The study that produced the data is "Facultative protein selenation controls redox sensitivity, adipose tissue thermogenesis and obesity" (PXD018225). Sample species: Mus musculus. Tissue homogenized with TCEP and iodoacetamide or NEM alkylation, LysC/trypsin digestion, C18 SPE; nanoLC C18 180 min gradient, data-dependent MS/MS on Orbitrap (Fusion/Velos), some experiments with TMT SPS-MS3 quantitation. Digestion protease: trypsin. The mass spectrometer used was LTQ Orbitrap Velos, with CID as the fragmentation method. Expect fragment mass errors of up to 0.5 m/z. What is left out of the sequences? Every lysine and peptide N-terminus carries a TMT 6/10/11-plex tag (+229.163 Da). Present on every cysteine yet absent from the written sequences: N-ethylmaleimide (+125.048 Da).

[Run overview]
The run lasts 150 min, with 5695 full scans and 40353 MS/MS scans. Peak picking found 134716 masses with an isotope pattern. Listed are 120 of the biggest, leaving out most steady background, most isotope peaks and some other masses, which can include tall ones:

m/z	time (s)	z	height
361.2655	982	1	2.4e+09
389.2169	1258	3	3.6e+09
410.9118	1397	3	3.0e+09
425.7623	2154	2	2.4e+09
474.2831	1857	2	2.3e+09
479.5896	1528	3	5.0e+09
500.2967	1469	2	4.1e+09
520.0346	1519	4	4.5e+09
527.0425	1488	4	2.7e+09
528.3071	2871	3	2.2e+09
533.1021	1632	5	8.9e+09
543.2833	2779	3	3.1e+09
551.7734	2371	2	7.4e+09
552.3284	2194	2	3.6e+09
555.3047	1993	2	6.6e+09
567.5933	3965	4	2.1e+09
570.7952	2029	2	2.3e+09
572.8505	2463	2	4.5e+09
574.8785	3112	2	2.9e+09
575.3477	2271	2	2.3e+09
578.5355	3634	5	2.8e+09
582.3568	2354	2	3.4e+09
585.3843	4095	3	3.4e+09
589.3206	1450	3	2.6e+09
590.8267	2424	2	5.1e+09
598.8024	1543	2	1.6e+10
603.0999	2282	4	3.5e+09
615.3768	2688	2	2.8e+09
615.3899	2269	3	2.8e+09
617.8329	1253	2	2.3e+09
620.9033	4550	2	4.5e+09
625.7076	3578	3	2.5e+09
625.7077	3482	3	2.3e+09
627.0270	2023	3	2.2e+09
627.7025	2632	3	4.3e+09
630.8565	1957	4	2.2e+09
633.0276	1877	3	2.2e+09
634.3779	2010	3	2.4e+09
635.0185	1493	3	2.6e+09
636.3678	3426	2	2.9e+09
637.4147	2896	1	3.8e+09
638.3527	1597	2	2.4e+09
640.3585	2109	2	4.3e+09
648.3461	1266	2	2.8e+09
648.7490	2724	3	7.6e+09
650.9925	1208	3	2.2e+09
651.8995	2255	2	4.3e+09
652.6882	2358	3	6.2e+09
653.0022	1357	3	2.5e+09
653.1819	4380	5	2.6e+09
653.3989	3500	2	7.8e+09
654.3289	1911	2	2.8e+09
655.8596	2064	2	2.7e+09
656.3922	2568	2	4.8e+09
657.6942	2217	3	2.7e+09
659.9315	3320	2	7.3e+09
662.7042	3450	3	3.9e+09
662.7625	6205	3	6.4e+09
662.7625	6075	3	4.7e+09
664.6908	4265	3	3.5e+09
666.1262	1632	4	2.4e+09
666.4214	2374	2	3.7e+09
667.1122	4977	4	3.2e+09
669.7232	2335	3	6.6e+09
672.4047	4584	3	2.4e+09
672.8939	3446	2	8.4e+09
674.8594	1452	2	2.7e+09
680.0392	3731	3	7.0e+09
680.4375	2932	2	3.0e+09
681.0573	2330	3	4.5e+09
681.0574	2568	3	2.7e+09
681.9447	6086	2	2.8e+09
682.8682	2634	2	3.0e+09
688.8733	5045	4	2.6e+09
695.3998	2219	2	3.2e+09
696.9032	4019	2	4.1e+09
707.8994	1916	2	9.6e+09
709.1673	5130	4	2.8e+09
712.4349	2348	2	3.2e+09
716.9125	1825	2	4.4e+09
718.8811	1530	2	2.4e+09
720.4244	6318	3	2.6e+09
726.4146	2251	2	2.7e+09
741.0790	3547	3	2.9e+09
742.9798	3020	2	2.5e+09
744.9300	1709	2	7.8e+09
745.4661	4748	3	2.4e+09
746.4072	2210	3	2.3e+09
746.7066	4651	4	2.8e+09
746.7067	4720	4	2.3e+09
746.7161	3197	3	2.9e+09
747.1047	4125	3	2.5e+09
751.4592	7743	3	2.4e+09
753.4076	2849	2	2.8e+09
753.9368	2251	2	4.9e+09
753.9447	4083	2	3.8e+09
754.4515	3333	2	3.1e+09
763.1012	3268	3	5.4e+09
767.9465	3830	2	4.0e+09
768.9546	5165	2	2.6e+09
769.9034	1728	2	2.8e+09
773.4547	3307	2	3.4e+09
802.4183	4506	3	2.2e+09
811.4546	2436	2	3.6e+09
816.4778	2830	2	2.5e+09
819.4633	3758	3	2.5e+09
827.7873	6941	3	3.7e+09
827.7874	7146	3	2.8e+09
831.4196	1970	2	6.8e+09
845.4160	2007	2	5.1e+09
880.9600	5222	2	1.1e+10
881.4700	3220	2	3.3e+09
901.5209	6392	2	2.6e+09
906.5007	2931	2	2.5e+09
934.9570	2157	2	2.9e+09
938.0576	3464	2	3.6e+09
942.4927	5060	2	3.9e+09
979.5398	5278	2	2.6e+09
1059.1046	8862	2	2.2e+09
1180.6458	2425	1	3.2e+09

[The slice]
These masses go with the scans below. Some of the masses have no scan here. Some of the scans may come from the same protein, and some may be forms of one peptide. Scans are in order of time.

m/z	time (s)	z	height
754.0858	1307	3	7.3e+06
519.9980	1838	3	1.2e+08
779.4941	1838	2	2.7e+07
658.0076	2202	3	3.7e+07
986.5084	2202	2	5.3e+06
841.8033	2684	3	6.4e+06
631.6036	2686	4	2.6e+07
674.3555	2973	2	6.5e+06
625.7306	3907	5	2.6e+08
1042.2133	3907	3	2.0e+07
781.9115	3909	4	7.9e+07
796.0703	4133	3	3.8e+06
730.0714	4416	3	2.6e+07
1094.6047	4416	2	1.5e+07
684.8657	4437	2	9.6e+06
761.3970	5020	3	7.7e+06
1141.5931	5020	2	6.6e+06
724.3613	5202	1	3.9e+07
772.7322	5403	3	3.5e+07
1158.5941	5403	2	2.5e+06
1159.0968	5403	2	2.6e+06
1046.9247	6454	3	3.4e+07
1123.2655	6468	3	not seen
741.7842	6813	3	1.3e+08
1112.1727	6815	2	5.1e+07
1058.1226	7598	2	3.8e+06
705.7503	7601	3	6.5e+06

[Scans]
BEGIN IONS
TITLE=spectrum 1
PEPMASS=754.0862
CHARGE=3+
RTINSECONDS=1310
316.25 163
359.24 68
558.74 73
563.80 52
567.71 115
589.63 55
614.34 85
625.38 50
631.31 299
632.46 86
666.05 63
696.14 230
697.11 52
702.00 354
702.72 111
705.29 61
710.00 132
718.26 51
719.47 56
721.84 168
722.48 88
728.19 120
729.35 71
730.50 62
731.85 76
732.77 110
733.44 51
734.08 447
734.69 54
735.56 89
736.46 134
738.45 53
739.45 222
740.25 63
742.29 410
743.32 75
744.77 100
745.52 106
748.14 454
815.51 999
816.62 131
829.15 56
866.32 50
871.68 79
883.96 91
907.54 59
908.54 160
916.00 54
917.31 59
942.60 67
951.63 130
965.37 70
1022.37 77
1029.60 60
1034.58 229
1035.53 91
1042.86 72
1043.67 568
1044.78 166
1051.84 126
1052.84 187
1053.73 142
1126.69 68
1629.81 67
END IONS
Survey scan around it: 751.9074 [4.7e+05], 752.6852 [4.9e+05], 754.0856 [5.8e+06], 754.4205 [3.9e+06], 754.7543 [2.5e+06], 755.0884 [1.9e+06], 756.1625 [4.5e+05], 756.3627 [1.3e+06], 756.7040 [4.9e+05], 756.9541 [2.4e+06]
First choice: EAPKIETSSLDGENRR
Probability: 99%
Could also be: none found
Source protein: Nidogen-2 (Nid2, O88322)
Assignments: b11++ (815.51); b15++ (1043.67); precursor-H2O+++ (748.14); y5 (631.31); b15+++ (696.14); b15-H2O++ (1034.58); y5++ or y8+++ (316.25); b13++ (908.54); y15++ (951.63); y10++ (567.71); b7++ or y5-NH3 (614.34); y10-H2O++ (558.74); b14++ (965.37); b1 (359.24); b6 (1126.69); y15-H2O++ (942.60); b11 (1629.81); y14++ (916.00); b6++ (563.80)

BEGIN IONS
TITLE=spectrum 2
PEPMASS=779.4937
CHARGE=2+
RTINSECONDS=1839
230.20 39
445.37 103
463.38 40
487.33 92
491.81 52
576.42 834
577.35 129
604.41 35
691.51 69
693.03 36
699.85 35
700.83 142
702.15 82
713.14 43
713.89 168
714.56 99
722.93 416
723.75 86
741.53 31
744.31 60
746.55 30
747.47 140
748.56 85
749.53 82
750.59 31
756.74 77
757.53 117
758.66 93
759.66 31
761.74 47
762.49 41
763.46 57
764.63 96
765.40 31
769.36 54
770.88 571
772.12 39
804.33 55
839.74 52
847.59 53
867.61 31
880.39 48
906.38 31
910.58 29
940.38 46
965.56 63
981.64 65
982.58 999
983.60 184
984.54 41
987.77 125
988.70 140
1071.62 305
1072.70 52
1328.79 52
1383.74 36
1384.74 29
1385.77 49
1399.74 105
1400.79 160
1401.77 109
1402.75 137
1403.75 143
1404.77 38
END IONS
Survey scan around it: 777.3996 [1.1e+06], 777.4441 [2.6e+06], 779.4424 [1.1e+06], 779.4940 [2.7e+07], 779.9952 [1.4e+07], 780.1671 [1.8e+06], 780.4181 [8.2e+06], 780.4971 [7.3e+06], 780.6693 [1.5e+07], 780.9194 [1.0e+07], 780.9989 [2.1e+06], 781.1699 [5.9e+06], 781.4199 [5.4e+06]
First choice: TRPGLIDSKL
Probability: 98%
Could also be: none found
Source protein: Lon protease homolog 2, peroxisomal (Lonp2, Q9DBN5)
Assignments: b7 (982.58); y3 (576.42); precursor-H2O++ (770.88); y8 (1071.62); b7 13C (983.60); b9++ (713.89); y3 13C (577.35); b2 (487.33); y4 (691.51); b7-NH3 (965.56); y8 13C (1072.70); b6 (867.61)

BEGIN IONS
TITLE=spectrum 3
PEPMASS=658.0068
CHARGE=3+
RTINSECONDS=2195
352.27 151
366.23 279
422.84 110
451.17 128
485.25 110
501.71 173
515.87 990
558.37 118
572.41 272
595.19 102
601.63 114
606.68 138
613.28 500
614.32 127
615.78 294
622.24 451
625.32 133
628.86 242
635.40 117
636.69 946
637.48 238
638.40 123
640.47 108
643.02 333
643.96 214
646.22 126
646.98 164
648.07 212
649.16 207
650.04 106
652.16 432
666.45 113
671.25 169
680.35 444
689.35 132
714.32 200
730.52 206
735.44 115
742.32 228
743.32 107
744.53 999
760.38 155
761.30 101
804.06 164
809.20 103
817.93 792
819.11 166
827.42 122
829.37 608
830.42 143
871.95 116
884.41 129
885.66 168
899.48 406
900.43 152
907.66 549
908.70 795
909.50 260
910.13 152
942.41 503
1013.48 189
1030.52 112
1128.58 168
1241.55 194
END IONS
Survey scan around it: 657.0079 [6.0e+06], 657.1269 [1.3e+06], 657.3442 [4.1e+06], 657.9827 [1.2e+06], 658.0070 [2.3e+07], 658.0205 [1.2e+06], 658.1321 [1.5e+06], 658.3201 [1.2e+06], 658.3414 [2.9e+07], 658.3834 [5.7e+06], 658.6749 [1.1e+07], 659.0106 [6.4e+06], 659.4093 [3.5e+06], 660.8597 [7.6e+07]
First choice: SREELGELSEQFYR
Probability: 99%
Could also be: none found
Source protein: Lon protease homolog 2, peroxisomal (Lonp2, Q9DBN5)
Assignments: b11++ (744.53); b7++ (515.87); b12++ (817.93); y6 (829.37); y7 (942.41); y4 (613.28); b10++ (680.35); precursor-H2O+++ (652.16); b13++ (899.48); b9++ (615.78); b4++ (366.23); b8++ (572.41); y5 (742.32); b4-NH3 (714.32); y10 (1241.55); y9 (1128.58); y6 13C (830.42); b6-NH3 (884.41); b6++ (451.17); y4 13C (614.32); b5-NH3 (827.42); b7 (1030.52); y3 (485.25); b5++ (422.84); y5 13C (743.32); y4-H2O (595.19)

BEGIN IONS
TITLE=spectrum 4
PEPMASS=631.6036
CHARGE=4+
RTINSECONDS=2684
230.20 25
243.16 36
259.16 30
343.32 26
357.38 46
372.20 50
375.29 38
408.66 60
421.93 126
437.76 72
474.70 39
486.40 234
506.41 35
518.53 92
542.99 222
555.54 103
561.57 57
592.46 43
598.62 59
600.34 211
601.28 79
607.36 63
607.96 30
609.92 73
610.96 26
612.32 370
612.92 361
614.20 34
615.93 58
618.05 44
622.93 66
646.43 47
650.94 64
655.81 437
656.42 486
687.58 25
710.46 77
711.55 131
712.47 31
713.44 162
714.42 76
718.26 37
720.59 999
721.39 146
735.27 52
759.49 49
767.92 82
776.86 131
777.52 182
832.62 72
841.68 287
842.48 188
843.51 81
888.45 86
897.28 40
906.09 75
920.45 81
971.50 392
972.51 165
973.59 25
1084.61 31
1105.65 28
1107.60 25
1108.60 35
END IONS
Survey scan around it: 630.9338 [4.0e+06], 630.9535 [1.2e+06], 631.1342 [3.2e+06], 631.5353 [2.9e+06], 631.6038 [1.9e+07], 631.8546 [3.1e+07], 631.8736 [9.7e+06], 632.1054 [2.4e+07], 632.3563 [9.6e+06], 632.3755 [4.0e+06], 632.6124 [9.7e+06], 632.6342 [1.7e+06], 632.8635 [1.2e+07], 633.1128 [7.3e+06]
First choice: ELQLEELESPDITHQKR
Probability: 99%
Could also be: none found
Source protein: Trafficking kinesin-binding protein 1 (Trak1, Q6PD31)
Assignments: y10++ (720.59); y9++ (655.81); b6 (971.50); y8++ (612.32); y12++ (841.68); b6++ (486.40); b7++ (542.99); b3 (600.34); b6 13C (972.51); b4 (713.44); y10-H2O++ (711.55); y11++ (776.86); b5++ (421.93); y11+++ (518.53); y11-H2O++ (767.92); b3 13C (601.28); b4 13C (714.42); y13++ (906.09); b9++ (650.94); b8++ (607.36); y7-H2O (1108.60); b7 (1084.61)

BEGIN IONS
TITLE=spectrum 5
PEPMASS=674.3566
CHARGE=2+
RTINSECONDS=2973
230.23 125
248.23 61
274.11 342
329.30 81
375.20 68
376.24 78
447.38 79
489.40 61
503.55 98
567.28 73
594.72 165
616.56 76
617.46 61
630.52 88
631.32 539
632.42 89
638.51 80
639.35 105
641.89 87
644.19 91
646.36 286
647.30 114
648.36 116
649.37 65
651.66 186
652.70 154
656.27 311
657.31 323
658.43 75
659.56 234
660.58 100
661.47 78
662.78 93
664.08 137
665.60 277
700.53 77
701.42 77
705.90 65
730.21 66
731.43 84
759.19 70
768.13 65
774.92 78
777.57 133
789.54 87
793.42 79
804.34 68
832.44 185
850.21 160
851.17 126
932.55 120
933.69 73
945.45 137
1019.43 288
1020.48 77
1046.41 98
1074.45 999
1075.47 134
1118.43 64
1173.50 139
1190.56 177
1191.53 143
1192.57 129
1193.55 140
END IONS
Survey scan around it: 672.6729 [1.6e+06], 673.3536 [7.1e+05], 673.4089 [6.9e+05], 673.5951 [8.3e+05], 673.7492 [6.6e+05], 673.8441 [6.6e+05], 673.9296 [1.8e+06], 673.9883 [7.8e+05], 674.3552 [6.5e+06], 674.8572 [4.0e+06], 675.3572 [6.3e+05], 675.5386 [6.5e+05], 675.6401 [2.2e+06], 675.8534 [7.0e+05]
First choice: VSGCMLEVR
Probability: 99%
Could also be: none found
Source protein: EKC/KEOPS complex subunit Lage3 (Lage3, Q9CR70)
Assignments: b7 (1074.45); y2 (274.11); y8 (1019.43); precursor-H2O++ (665.60); b5 (832.44); b8 (1173.50); b6 (945.45); b7 13C (1075.47); y5 (647.30); b1 (329.30); y8 13C (1020.48); a5 (804.34)

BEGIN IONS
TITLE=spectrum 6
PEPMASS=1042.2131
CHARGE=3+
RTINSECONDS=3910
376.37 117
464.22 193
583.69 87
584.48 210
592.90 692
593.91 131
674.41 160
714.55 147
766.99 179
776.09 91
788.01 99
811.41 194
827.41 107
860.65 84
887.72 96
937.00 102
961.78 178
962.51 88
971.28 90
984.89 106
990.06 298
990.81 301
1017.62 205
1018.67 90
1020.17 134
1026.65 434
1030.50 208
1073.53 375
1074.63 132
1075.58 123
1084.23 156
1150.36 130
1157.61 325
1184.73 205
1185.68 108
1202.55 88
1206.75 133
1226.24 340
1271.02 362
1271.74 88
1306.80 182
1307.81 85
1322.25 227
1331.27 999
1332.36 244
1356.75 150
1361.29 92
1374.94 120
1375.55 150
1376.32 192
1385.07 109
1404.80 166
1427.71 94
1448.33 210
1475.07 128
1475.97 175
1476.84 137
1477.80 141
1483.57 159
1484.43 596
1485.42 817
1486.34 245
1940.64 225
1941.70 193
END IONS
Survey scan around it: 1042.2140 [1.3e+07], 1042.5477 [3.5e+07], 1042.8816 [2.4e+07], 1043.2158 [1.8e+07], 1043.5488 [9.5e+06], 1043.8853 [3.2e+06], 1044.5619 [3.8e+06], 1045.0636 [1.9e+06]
First choice: SFPLHFDENSFFAGDKNEAHK
Probability: 99%
Could also be: none found
Source protein: ERO1-like protein alpha (Ero1a, Q8R180)
Assignments: y19++ (1331.27); y6++ (592.90); y14++ (1026.65); b7 (1073.53); b18++ (1271.02); y17++ (1226.24); y16++ (1157.61); y19-H2O++ (1322.25); y3 (584.48); y6 (1184.73); y14-H2O++ (1017.62); b5 (811.41); b2 (464.22); b19++ (1306.80); b11-H2O++ or b16+++ (766.99); y13++ or b15-H2O++ (961.78); y20++ (1404.80); b4 (674.41); y15++ (1084.23); y8 (1356.75); y9++ (714.55); b17++ (1206.75); b7 13C (1074.63); y1 (376.37); y6 13C (1185.68); y5 (827.41); y20+++ (937.00); y10++ (788.01); y9 (1427.71); b11++ (776.09); b15++ (971.28); b8 (1202.55)

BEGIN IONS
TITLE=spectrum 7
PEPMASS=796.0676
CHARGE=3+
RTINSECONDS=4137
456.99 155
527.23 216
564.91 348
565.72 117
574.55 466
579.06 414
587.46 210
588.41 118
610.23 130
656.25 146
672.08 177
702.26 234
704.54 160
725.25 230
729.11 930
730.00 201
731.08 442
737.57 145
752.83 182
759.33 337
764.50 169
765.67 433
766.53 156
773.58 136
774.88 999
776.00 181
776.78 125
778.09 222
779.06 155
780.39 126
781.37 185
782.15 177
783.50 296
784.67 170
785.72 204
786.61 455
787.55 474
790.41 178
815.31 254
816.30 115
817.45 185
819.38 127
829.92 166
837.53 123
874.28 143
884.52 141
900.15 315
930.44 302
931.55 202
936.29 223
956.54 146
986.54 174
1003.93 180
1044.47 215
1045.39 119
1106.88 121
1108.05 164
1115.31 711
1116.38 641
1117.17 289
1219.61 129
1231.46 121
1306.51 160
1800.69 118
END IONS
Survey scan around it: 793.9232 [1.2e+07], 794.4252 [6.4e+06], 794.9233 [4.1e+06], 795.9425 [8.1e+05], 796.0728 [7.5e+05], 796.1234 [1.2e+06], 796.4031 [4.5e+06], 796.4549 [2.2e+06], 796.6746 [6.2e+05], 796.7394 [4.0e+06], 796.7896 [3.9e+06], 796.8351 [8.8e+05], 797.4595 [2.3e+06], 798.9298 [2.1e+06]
First choice: KPCPFWNDINQCGR
Probability: 99%
Could also be: none found
Source protein: ERO1-like protein alpha (Ero1a, Q8R180)
Assignments: b7++ (729.11); b8++ (786.61); b5++ (579.06); b10++ (900.15); y7 (930.44); y6 (815.31); y5 (702.26); y8 (1044.47); b1 (587.46); y7 13C (931.55); precursor-H2O+++ (790.41); b6++ (672.08); b3++ or y7-H2O++ (456.99); a3 (884.52); b13++ (1106.88); y8 13C (1045.39); y6 13C (816.30)

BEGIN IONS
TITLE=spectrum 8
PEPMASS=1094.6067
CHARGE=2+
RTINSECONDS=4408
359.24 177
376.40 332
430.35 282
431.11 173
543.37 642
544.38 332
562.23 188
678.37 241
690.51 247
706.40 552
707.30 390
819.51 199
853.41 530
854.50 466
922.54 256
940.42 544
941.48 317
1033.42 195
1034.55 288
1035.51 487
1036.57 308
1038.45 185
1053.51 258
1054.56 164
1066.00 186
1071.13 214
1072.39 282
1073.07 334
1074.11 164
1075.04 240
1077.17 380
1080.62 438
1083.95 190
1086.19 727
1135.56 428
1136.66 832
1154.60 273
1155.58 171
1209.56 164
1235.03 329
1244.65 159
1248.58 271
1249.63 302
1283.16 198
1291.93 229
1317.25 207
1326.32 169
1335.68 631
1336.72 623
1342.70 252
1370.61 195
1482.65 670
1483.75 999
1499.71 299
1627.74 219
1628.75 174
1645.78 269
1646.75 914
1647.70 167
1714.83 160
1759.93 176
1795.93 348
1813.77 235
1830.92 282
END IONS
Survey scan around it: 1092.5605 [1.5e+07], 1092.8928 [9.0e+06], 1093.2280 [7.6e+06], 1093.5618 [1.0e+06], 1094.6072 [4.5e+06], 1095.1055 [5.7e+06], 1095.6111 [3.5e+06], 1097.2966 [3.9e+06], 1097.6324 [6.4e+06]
First choice: EALYFSLTNTEQSVK
Probability: 99%
Could also be: none found
Source protein: Nidogen-2 (Nid2, O88322)
Assignments: b8-H2O (1136.66); y11 (1482.65); b3 (543.37); y10 (1335.68); y10 13C (1336.72); b4 (706.40); b6 (940.42); b5 (853.41); b7-H2O (1035.51); y8 (1135.56); y1 (376.40); b6 13C (941.48); b7-H2O 13C (1036.57); y7 (1034.55); b2 (430.35); b8 (1154.60); y9 (1248.58); y12 (1645.78); b7 (1053.51); b6-H2O (922.54); y4 (690.51); a4 (678.37); y12-H2O (1627.74); y5 (819.51); y3 (562.23); b1 or y1-NH3 (359.24); b8 13C (1155.58); b7 13C (1054.56)

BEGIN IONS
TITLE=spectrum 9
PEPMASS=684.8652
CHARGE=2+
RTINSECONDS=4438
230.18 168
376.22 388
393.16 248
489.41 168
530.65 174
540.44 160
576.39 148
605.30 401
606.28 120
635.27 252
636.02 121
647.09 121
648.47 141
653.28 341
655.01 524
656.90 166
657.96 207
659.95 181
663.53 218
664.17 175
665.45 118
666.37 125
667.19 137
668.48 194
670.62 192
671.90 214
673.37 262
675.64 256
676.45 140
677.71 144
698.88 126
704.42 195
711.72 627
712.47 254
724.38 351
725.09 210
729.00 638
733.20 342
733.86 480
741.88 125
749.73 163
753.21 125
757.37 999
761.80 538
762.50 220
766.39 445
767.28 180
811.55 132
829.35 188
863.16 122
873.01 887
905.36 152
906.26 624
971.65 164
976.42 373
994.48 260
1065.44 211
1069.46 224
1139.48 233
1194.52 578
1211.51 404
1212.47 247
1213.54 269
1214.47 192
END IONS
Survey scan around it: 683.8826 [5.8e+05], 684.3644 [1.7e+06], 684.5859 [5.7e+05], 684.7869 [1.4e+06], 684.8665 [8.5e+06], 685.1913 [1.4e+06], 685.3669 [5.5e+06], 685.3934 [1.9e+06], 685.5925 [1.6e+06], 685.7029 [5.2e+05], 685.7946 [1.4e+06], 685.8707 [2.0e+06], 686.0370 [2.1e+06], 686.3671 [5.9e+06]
First choice: YFLLCAER
Probability: 99%
Could also be: none found
Source protein: Trafficking kinesin-binding protein 1 (Trak1, Q6PD31)
Assignments: b7 (1194.52); b4 (766.39); y7 (976.42); b3 (653.28); b5 (994.48); b3-H2O (635.27); b1 (393.16); b6 (1065.44); y6 (829.35); b4 13C (767.28)

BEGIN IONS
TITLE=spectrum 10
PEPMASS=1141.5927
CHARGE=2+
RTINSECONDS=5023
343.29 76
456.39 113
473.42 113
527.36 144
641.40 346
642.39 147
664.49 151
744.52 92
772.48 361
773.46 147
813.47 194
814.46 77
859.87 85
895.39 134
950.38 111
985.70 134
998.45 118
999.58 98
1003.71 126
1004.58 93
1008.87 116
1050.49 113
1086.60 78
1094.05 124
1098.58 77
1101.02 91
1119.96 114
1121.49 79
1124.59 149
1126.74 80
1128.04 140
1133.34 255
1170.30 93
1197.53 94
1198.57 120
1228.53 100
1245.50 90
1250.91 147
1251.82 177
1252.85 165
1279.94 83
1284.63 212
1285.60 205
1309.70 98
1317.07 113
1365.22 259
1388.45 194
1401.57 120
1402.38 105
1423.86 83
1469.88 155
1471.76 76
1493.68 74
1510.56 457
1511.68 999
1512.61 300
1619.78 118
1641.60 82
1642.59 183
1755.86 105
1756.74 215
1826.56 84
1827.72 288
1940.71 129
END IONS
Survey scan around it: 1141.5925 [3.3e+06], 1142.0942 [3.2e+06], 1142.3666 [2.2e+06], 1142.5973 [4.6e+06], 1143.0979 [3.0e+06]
First choice: LIANMPESGPSYEFQLTR
Probability: 90%
Could also be: none found
Source protein: ERO1-like protein alpha (Ero1a, Q8R180)
Assignments: y13 (1510.56); b5 (772.48); b4 (641.40); y11 (1284.63); y11 13C (1285.60); y5 (664.49); b9-H2O (1124.59); b4 13C (642.39); b5 13C (773.46); b3 (527.36); b7 (998.45); b2 (456.39); y15 (1755.86); b11-NH3 (1309.70); y10 (1197.53); a5 (744.52); b1 (343.29); b12-H2O (1471.76); y13-NH3 (1493.68)

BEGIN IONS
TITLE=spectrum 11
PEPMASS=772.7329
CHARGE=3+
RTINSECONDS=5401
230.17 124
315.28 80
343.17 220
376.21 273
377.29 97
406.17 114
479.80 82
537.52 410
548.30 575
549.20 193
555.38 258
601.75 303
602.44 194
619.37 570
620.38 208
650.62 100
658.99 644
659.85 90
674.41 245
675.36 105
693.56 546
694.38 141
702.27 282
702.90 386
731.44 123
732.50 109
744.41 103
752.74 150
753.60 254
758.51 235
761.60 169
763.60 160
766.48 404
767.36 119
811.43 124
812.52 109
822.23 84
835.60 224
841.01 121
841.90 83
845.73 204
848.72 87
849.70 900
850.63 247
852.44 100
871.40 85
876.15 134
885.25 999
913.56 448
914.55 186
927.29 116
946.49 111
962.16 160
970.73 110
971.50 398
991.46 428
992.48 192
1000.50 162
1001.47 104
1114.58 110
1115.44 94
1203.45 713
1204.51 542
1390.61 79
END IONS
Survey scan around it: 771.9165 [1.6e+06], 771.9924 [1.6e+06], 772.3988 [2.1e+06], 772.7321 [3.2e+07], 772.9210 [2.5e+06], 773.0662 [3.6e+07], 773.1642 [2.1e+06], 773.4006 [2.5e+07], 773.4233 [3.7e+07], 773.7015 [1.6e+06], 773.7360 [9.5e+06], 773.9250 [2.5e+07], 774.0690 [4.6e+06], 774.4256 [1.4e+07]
Relative to scan 6, the neutral mass is about 808.44 Da lighter. Shared peaks include scan 6's b4, b5 and y1. Moved by the same mass, divided by the ion's charge: that scan's y8 to 548.30 (y3 here), y9 to 619.37 (y4 here), y16++ to 753.60 (y11++ here), y17++ to 822.23 (y12++ here), y19++ to 927.29 (y14++ here).
First choice: SFPLHFDENSFFAGDK
Probability: 99%
Could also be: none found
Source protein: ERO1-like protein alpha (Ero1a, Q8R180)
Assignments: b13++ (885.25); b12++ (849.70); b9++ (658.99); y3 (548.30); y4 (619.37); b10-H2O++ (693.56); y6 or b14++ (913.56); y15-H2O++ (991.46); b7++ (537.52); y5 (766.48); b8++ (601.75); b10++ (702.27); y1 (376.21); y11++ (753.60); b4 (674.41); y4 13C (620.38); y3 13C (549.20); y7 (1000.50); b15-H2O++ (962.16); b13-H2O++ (876.15); b5 (811.43); y5 13C (767.36); y14++ (927.29); b5++ (406.17); y8 (1114.58); b4 13C (675.36); y7 13C (1001.47); y11-H2O++ (744.41); y1 13C (377.29); y8 13C (1115.44); y12++ (822.23); b6++ (479.80)

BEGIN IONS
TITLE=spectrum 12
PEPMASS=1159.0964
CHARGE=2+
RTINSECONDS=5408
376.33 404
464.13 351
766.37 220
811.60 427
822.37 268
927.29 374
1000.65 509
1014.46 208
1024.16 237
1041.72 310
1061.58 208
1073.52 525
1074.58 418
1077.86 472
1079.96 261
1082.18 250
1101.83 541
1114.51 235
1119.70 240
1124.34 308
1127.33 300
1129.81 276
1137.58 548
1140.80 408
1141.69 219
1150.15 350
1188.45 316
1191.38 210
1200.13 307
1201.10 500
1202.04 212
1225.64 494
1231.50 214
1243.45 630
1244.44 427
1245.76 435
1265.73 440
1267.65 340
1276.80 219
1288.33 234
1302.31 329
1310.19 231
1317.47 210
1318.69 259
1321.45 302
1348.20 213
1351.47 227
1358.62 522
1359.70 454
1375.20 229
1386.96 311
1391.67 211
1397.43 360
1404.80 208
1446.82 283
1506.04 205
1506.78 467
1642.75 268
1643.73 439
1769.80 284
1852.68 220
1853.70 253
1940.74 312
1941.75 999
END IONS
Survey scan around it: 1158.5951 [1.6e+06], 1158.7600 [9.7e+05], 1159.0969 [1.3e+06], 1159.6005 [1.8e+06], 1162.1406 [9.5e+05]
First choice: SFPLHFDENSFFAGDK picked at isotope +1
Probability: 95%
Could also be: none found
Source protein: ERO1-like protein alpha (Ero1a, Q8R180)
Assignments: y9 (1243.45); b7 (1073.52); y10 (1358.62); y7 or y15++ (1000.65); y10 13C (1359.70); y9 13C (1244.44); b5 (811.60); b7 13C (1074.58); y1 (376.33); y14++ (927.29); b2 (464.13); b15 (1940.74); y12 (1642.75); y12++ (822.37); y14 13C (1853.70); y8 (1114.51); y5 (766.37); y14 (1852.68)

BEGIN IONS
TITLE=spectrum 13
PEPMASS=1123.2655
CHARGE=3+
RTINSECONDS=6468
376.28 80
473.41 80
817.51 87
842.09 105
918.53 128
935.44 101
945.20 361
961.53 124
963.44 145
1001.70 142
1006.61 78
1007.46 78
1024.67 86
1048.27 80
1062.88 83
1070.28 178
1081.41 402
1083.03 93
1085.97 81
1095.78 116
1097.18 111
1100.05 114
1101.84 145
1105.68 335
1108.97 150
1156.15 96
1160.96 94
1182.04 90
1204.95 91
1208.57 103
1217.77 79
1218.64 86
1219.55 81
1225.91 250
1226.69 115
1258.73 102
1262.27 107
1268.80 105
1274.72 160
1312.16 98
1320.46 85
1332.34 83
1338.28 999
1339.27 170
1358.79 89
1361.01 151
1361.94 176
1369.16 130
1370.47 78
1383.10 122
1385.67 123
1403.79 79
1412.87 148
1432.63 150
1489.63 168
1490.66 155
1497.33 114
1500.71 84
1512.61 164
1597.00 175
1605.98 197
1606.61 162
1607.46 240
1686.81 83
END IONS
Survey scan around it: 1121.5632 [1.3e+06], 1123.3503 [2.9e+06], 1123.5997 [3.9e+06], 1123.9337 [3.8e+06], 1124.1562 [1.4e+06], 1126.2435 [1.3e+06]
First choice: DSLSNATPCAVLRPSGAVVTLECVEK
Probability: 99%
Could also be: none found
Source protein: Nitric oxide synthase-interacting protein (Nosip, Q9D6T0)
Assignments: y19++ (1225.91); y25++ (1512.61); y8 (1274.72); b24++ (1432.63); y22++ (1369.16); b7 (918.53); y5 (961.53); a11 (1385.67); b23++ (1383.10); b19++ (1097.18); b22++ (1268.80); b13++ (842.09); y21++ (1312.16); b6 (817.51); y1 (376.28)

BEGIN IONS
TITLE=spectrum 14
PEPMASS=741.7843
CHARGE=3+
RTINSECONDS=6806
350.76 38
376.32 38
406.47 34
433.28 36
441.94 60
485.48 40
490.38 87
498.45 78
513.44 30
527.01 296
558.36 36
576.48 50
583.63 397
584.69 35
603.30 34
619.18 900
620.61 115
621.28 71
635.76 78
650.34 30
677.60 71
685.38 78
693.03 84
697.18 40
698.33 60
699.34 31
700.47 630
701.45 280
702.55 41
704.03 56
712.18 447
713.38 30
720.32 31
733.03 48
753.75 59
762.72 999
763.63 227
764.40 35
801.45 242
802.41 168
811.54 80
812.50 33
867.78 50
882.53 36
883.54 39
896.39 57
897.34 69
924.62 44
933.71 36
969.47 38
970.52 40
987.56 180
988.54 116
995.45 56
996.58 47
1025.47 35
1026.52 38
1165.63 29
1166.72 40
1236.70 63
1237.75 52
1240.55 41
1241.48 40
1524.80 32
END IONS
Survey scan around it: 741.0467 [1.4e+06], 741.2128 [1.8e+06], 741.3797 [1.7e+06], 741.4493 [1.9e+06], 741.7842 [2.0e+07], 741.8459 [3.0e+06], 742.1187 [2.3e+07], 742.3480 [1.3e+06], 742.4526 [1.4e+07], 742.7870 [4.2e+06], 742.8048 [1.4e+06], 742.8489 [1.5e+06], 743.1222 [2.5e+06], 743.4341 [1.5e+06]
First choice: LSQPGVAIGLAWTPLGGK
Probability: 99%
Could also be: none found
Source protein: Lon protease homolog 2, peroxisomal (Lonp2, Q9DBN5)
Assignments: b13++ (762.72); b11++ (619.18); y5 (700.47); b12++ (712.18); b10++ (583.63); b9++ (527.01); y5 13C (701.45); y6 (801.45); y7 (987.56); y7 13C (988.54); y3 (490.38); b6 (811.54); b11 (1236.70); b8 (995.45); b11 13C (1237.75); b17++ (924.62); y7-NH3 (970.52); y5++ (350.76); y7-H2O (969.47); y1 (376.32); y2 (433.28); b7 (882.53); b3 (558.36); y4 (603.30); b6 13C (812.50); b10 (1165.63)

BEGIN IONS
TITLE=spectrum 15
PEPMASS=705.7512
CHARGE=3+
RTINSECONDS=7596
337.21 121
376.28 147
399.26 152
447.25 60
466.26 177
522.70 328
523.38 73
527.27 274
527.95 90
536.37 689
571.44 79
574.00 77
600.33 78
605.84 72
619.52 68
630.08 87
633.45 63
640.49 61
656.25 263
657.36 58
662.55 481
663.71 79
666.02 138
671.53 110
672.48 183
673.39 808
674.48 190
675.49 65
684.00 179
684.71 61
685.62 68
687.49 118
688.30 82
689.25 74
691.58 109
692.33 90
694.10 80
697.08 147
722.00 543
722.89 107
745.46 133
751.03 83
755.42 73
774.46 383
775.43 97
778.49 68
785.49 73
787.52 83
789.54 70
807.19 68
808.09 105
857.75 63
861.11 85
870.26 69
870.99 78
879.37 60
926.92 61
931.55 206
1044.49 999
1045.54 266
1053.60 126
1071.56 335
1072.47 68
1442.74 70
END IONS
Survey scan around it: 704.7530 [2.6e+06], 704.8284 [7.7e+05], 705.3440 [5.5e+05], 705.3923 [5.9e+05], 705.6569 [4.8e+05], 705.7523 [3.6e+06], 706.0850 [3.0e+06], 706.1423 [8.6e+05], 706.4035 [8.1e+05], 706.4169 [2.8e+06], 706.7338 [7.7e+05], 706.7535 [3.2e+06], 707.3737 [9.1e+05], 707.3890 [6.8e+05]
First choice: ALPSFWIPSLTPEAK
Probability: 99%
Could also be: none found
Source protein: Nitric oxide synthase-interacting protein (Nosip, Q9D6T0)
Assignments: b7 (1044.49); y4 (673.39); y8++ (536.37); b11++ (722.00); b10-H2O++ (662.55); y5 (774.46); y8 (1071.56); b7++ (522.70); y8-H2O++ (527.27); b7 13C (1045.54); b6 (931.55); y4 13C (674.48); b6++ (466.26); y1 (376.28); b5 (745.46); y8-H2O (1053.60); y4++ (337.21); b10++ (671.53); y5 13C (775.43); b8++ (571.44); b9-H2O++ (605.84); b11 (1442.74); y8 13C (1072.47); y2 (447.25)

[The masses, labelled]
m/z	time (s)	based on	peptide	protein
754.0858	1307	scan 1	EAPKIETSSLDGENRR	Nid2
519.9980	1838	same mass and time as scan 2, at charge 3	TRPGLIDSKL	Lonp2
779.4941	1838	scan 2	TRPGLIDSKL	Lonp2
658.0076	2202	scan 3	SREELGELSEQFYR	Lonp2
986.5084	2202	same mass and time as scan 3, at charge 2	SREELGELSEQFYR	Lonp2
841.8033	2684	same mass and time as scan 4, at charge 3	ELQLEELESPDITHQKR	Trak1
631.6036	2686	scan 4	ELQLEELESPDITHQKR	Trak1
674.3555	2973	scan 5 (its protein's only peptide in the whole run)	VSGCMLEVR	Lage3 (rests on one peptide)
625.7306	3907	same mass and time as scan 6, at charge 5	SFPLHFDENSFFAGDKNEAHK	Ero1a
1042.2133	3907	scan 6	SFPLHFDENSFFAGDKNEAHK	Ero1a
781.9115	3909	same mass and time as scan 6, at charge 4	SFPLHFDENSFFAGDKNEAHK	Ero1a
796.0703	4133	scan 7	KPCPFWNDINQCGR	Ero1a
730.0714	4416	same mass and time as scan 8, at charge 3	EALYFSLTNTEQSVK	Nid2
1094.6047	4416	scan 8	EALYFSLTNTEQSVK	Nid2
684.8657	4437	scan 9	YFLLCAER	Trak1
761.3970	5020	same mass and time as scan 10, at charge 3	LIANMPESGPSYEFQLTR	Ero1a
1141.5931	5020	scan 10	LIANMPESGPSYEFQLTR	Ero1a
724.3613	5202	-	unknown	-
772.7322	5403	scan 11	SFPLHFDENSFFAGDK	Ero1a
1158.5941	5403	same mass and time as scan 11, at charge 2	SFPLHFDENSFFAGDK	Ero1a
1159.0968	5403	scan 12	SFPLHFDENSFFAGDK picked at isotope +1	Ero1a
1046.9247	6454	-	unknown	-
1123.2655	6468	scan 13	DSLSNATPCAVLRPSGAVVTLECVEK	Nosip
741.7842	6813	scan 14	LSQPGVAIGLAWTPLGGK	Lonp2
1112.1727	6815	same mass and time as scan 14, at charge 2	LSQPGVAIGLAWTPLGGK	Lonp2
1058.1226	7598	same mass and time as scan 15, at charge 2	ALPSFWIPSLTPEAK	Nosip
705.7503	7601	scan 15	ALPSFWIPSLTPEAK	Nosip

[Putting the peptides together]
- Scans 1 and 8: 2 peptides of Nidogen-2 (Nid2, O88322). These scans cover residues 239-253 and 1279-1294 of its 1403 residues.
- Scans 2, 3 and 14: 3 peptides of Lon protease homolog 2, peroxisomal (Lonp2, Q9DBN5). These scans cover residues 139-152, 651-668 and 843-852 of its 852 residues.
- Scans 4 and 9: 2 peptides of Trafficking kinesin-binding protein 1 (Trak1, Q6PD31). These scans cover residues 93-100 and 382-398 of its 939 residues.
- Scans 6, 7, 10, 11 and 12: 4 peptides of ERO1-like protein alpha (Ero1a, Q8R180). These scans cover residues 83-96, 349-369 and 416-433 of its 464 residues.
- Scans 13 and 15: 2 peptides of Nitric oxide synthase-interacting protein (Nosip, Q9D6T0). These scans cover residues 158-172 and 228-253 of its 301 residues.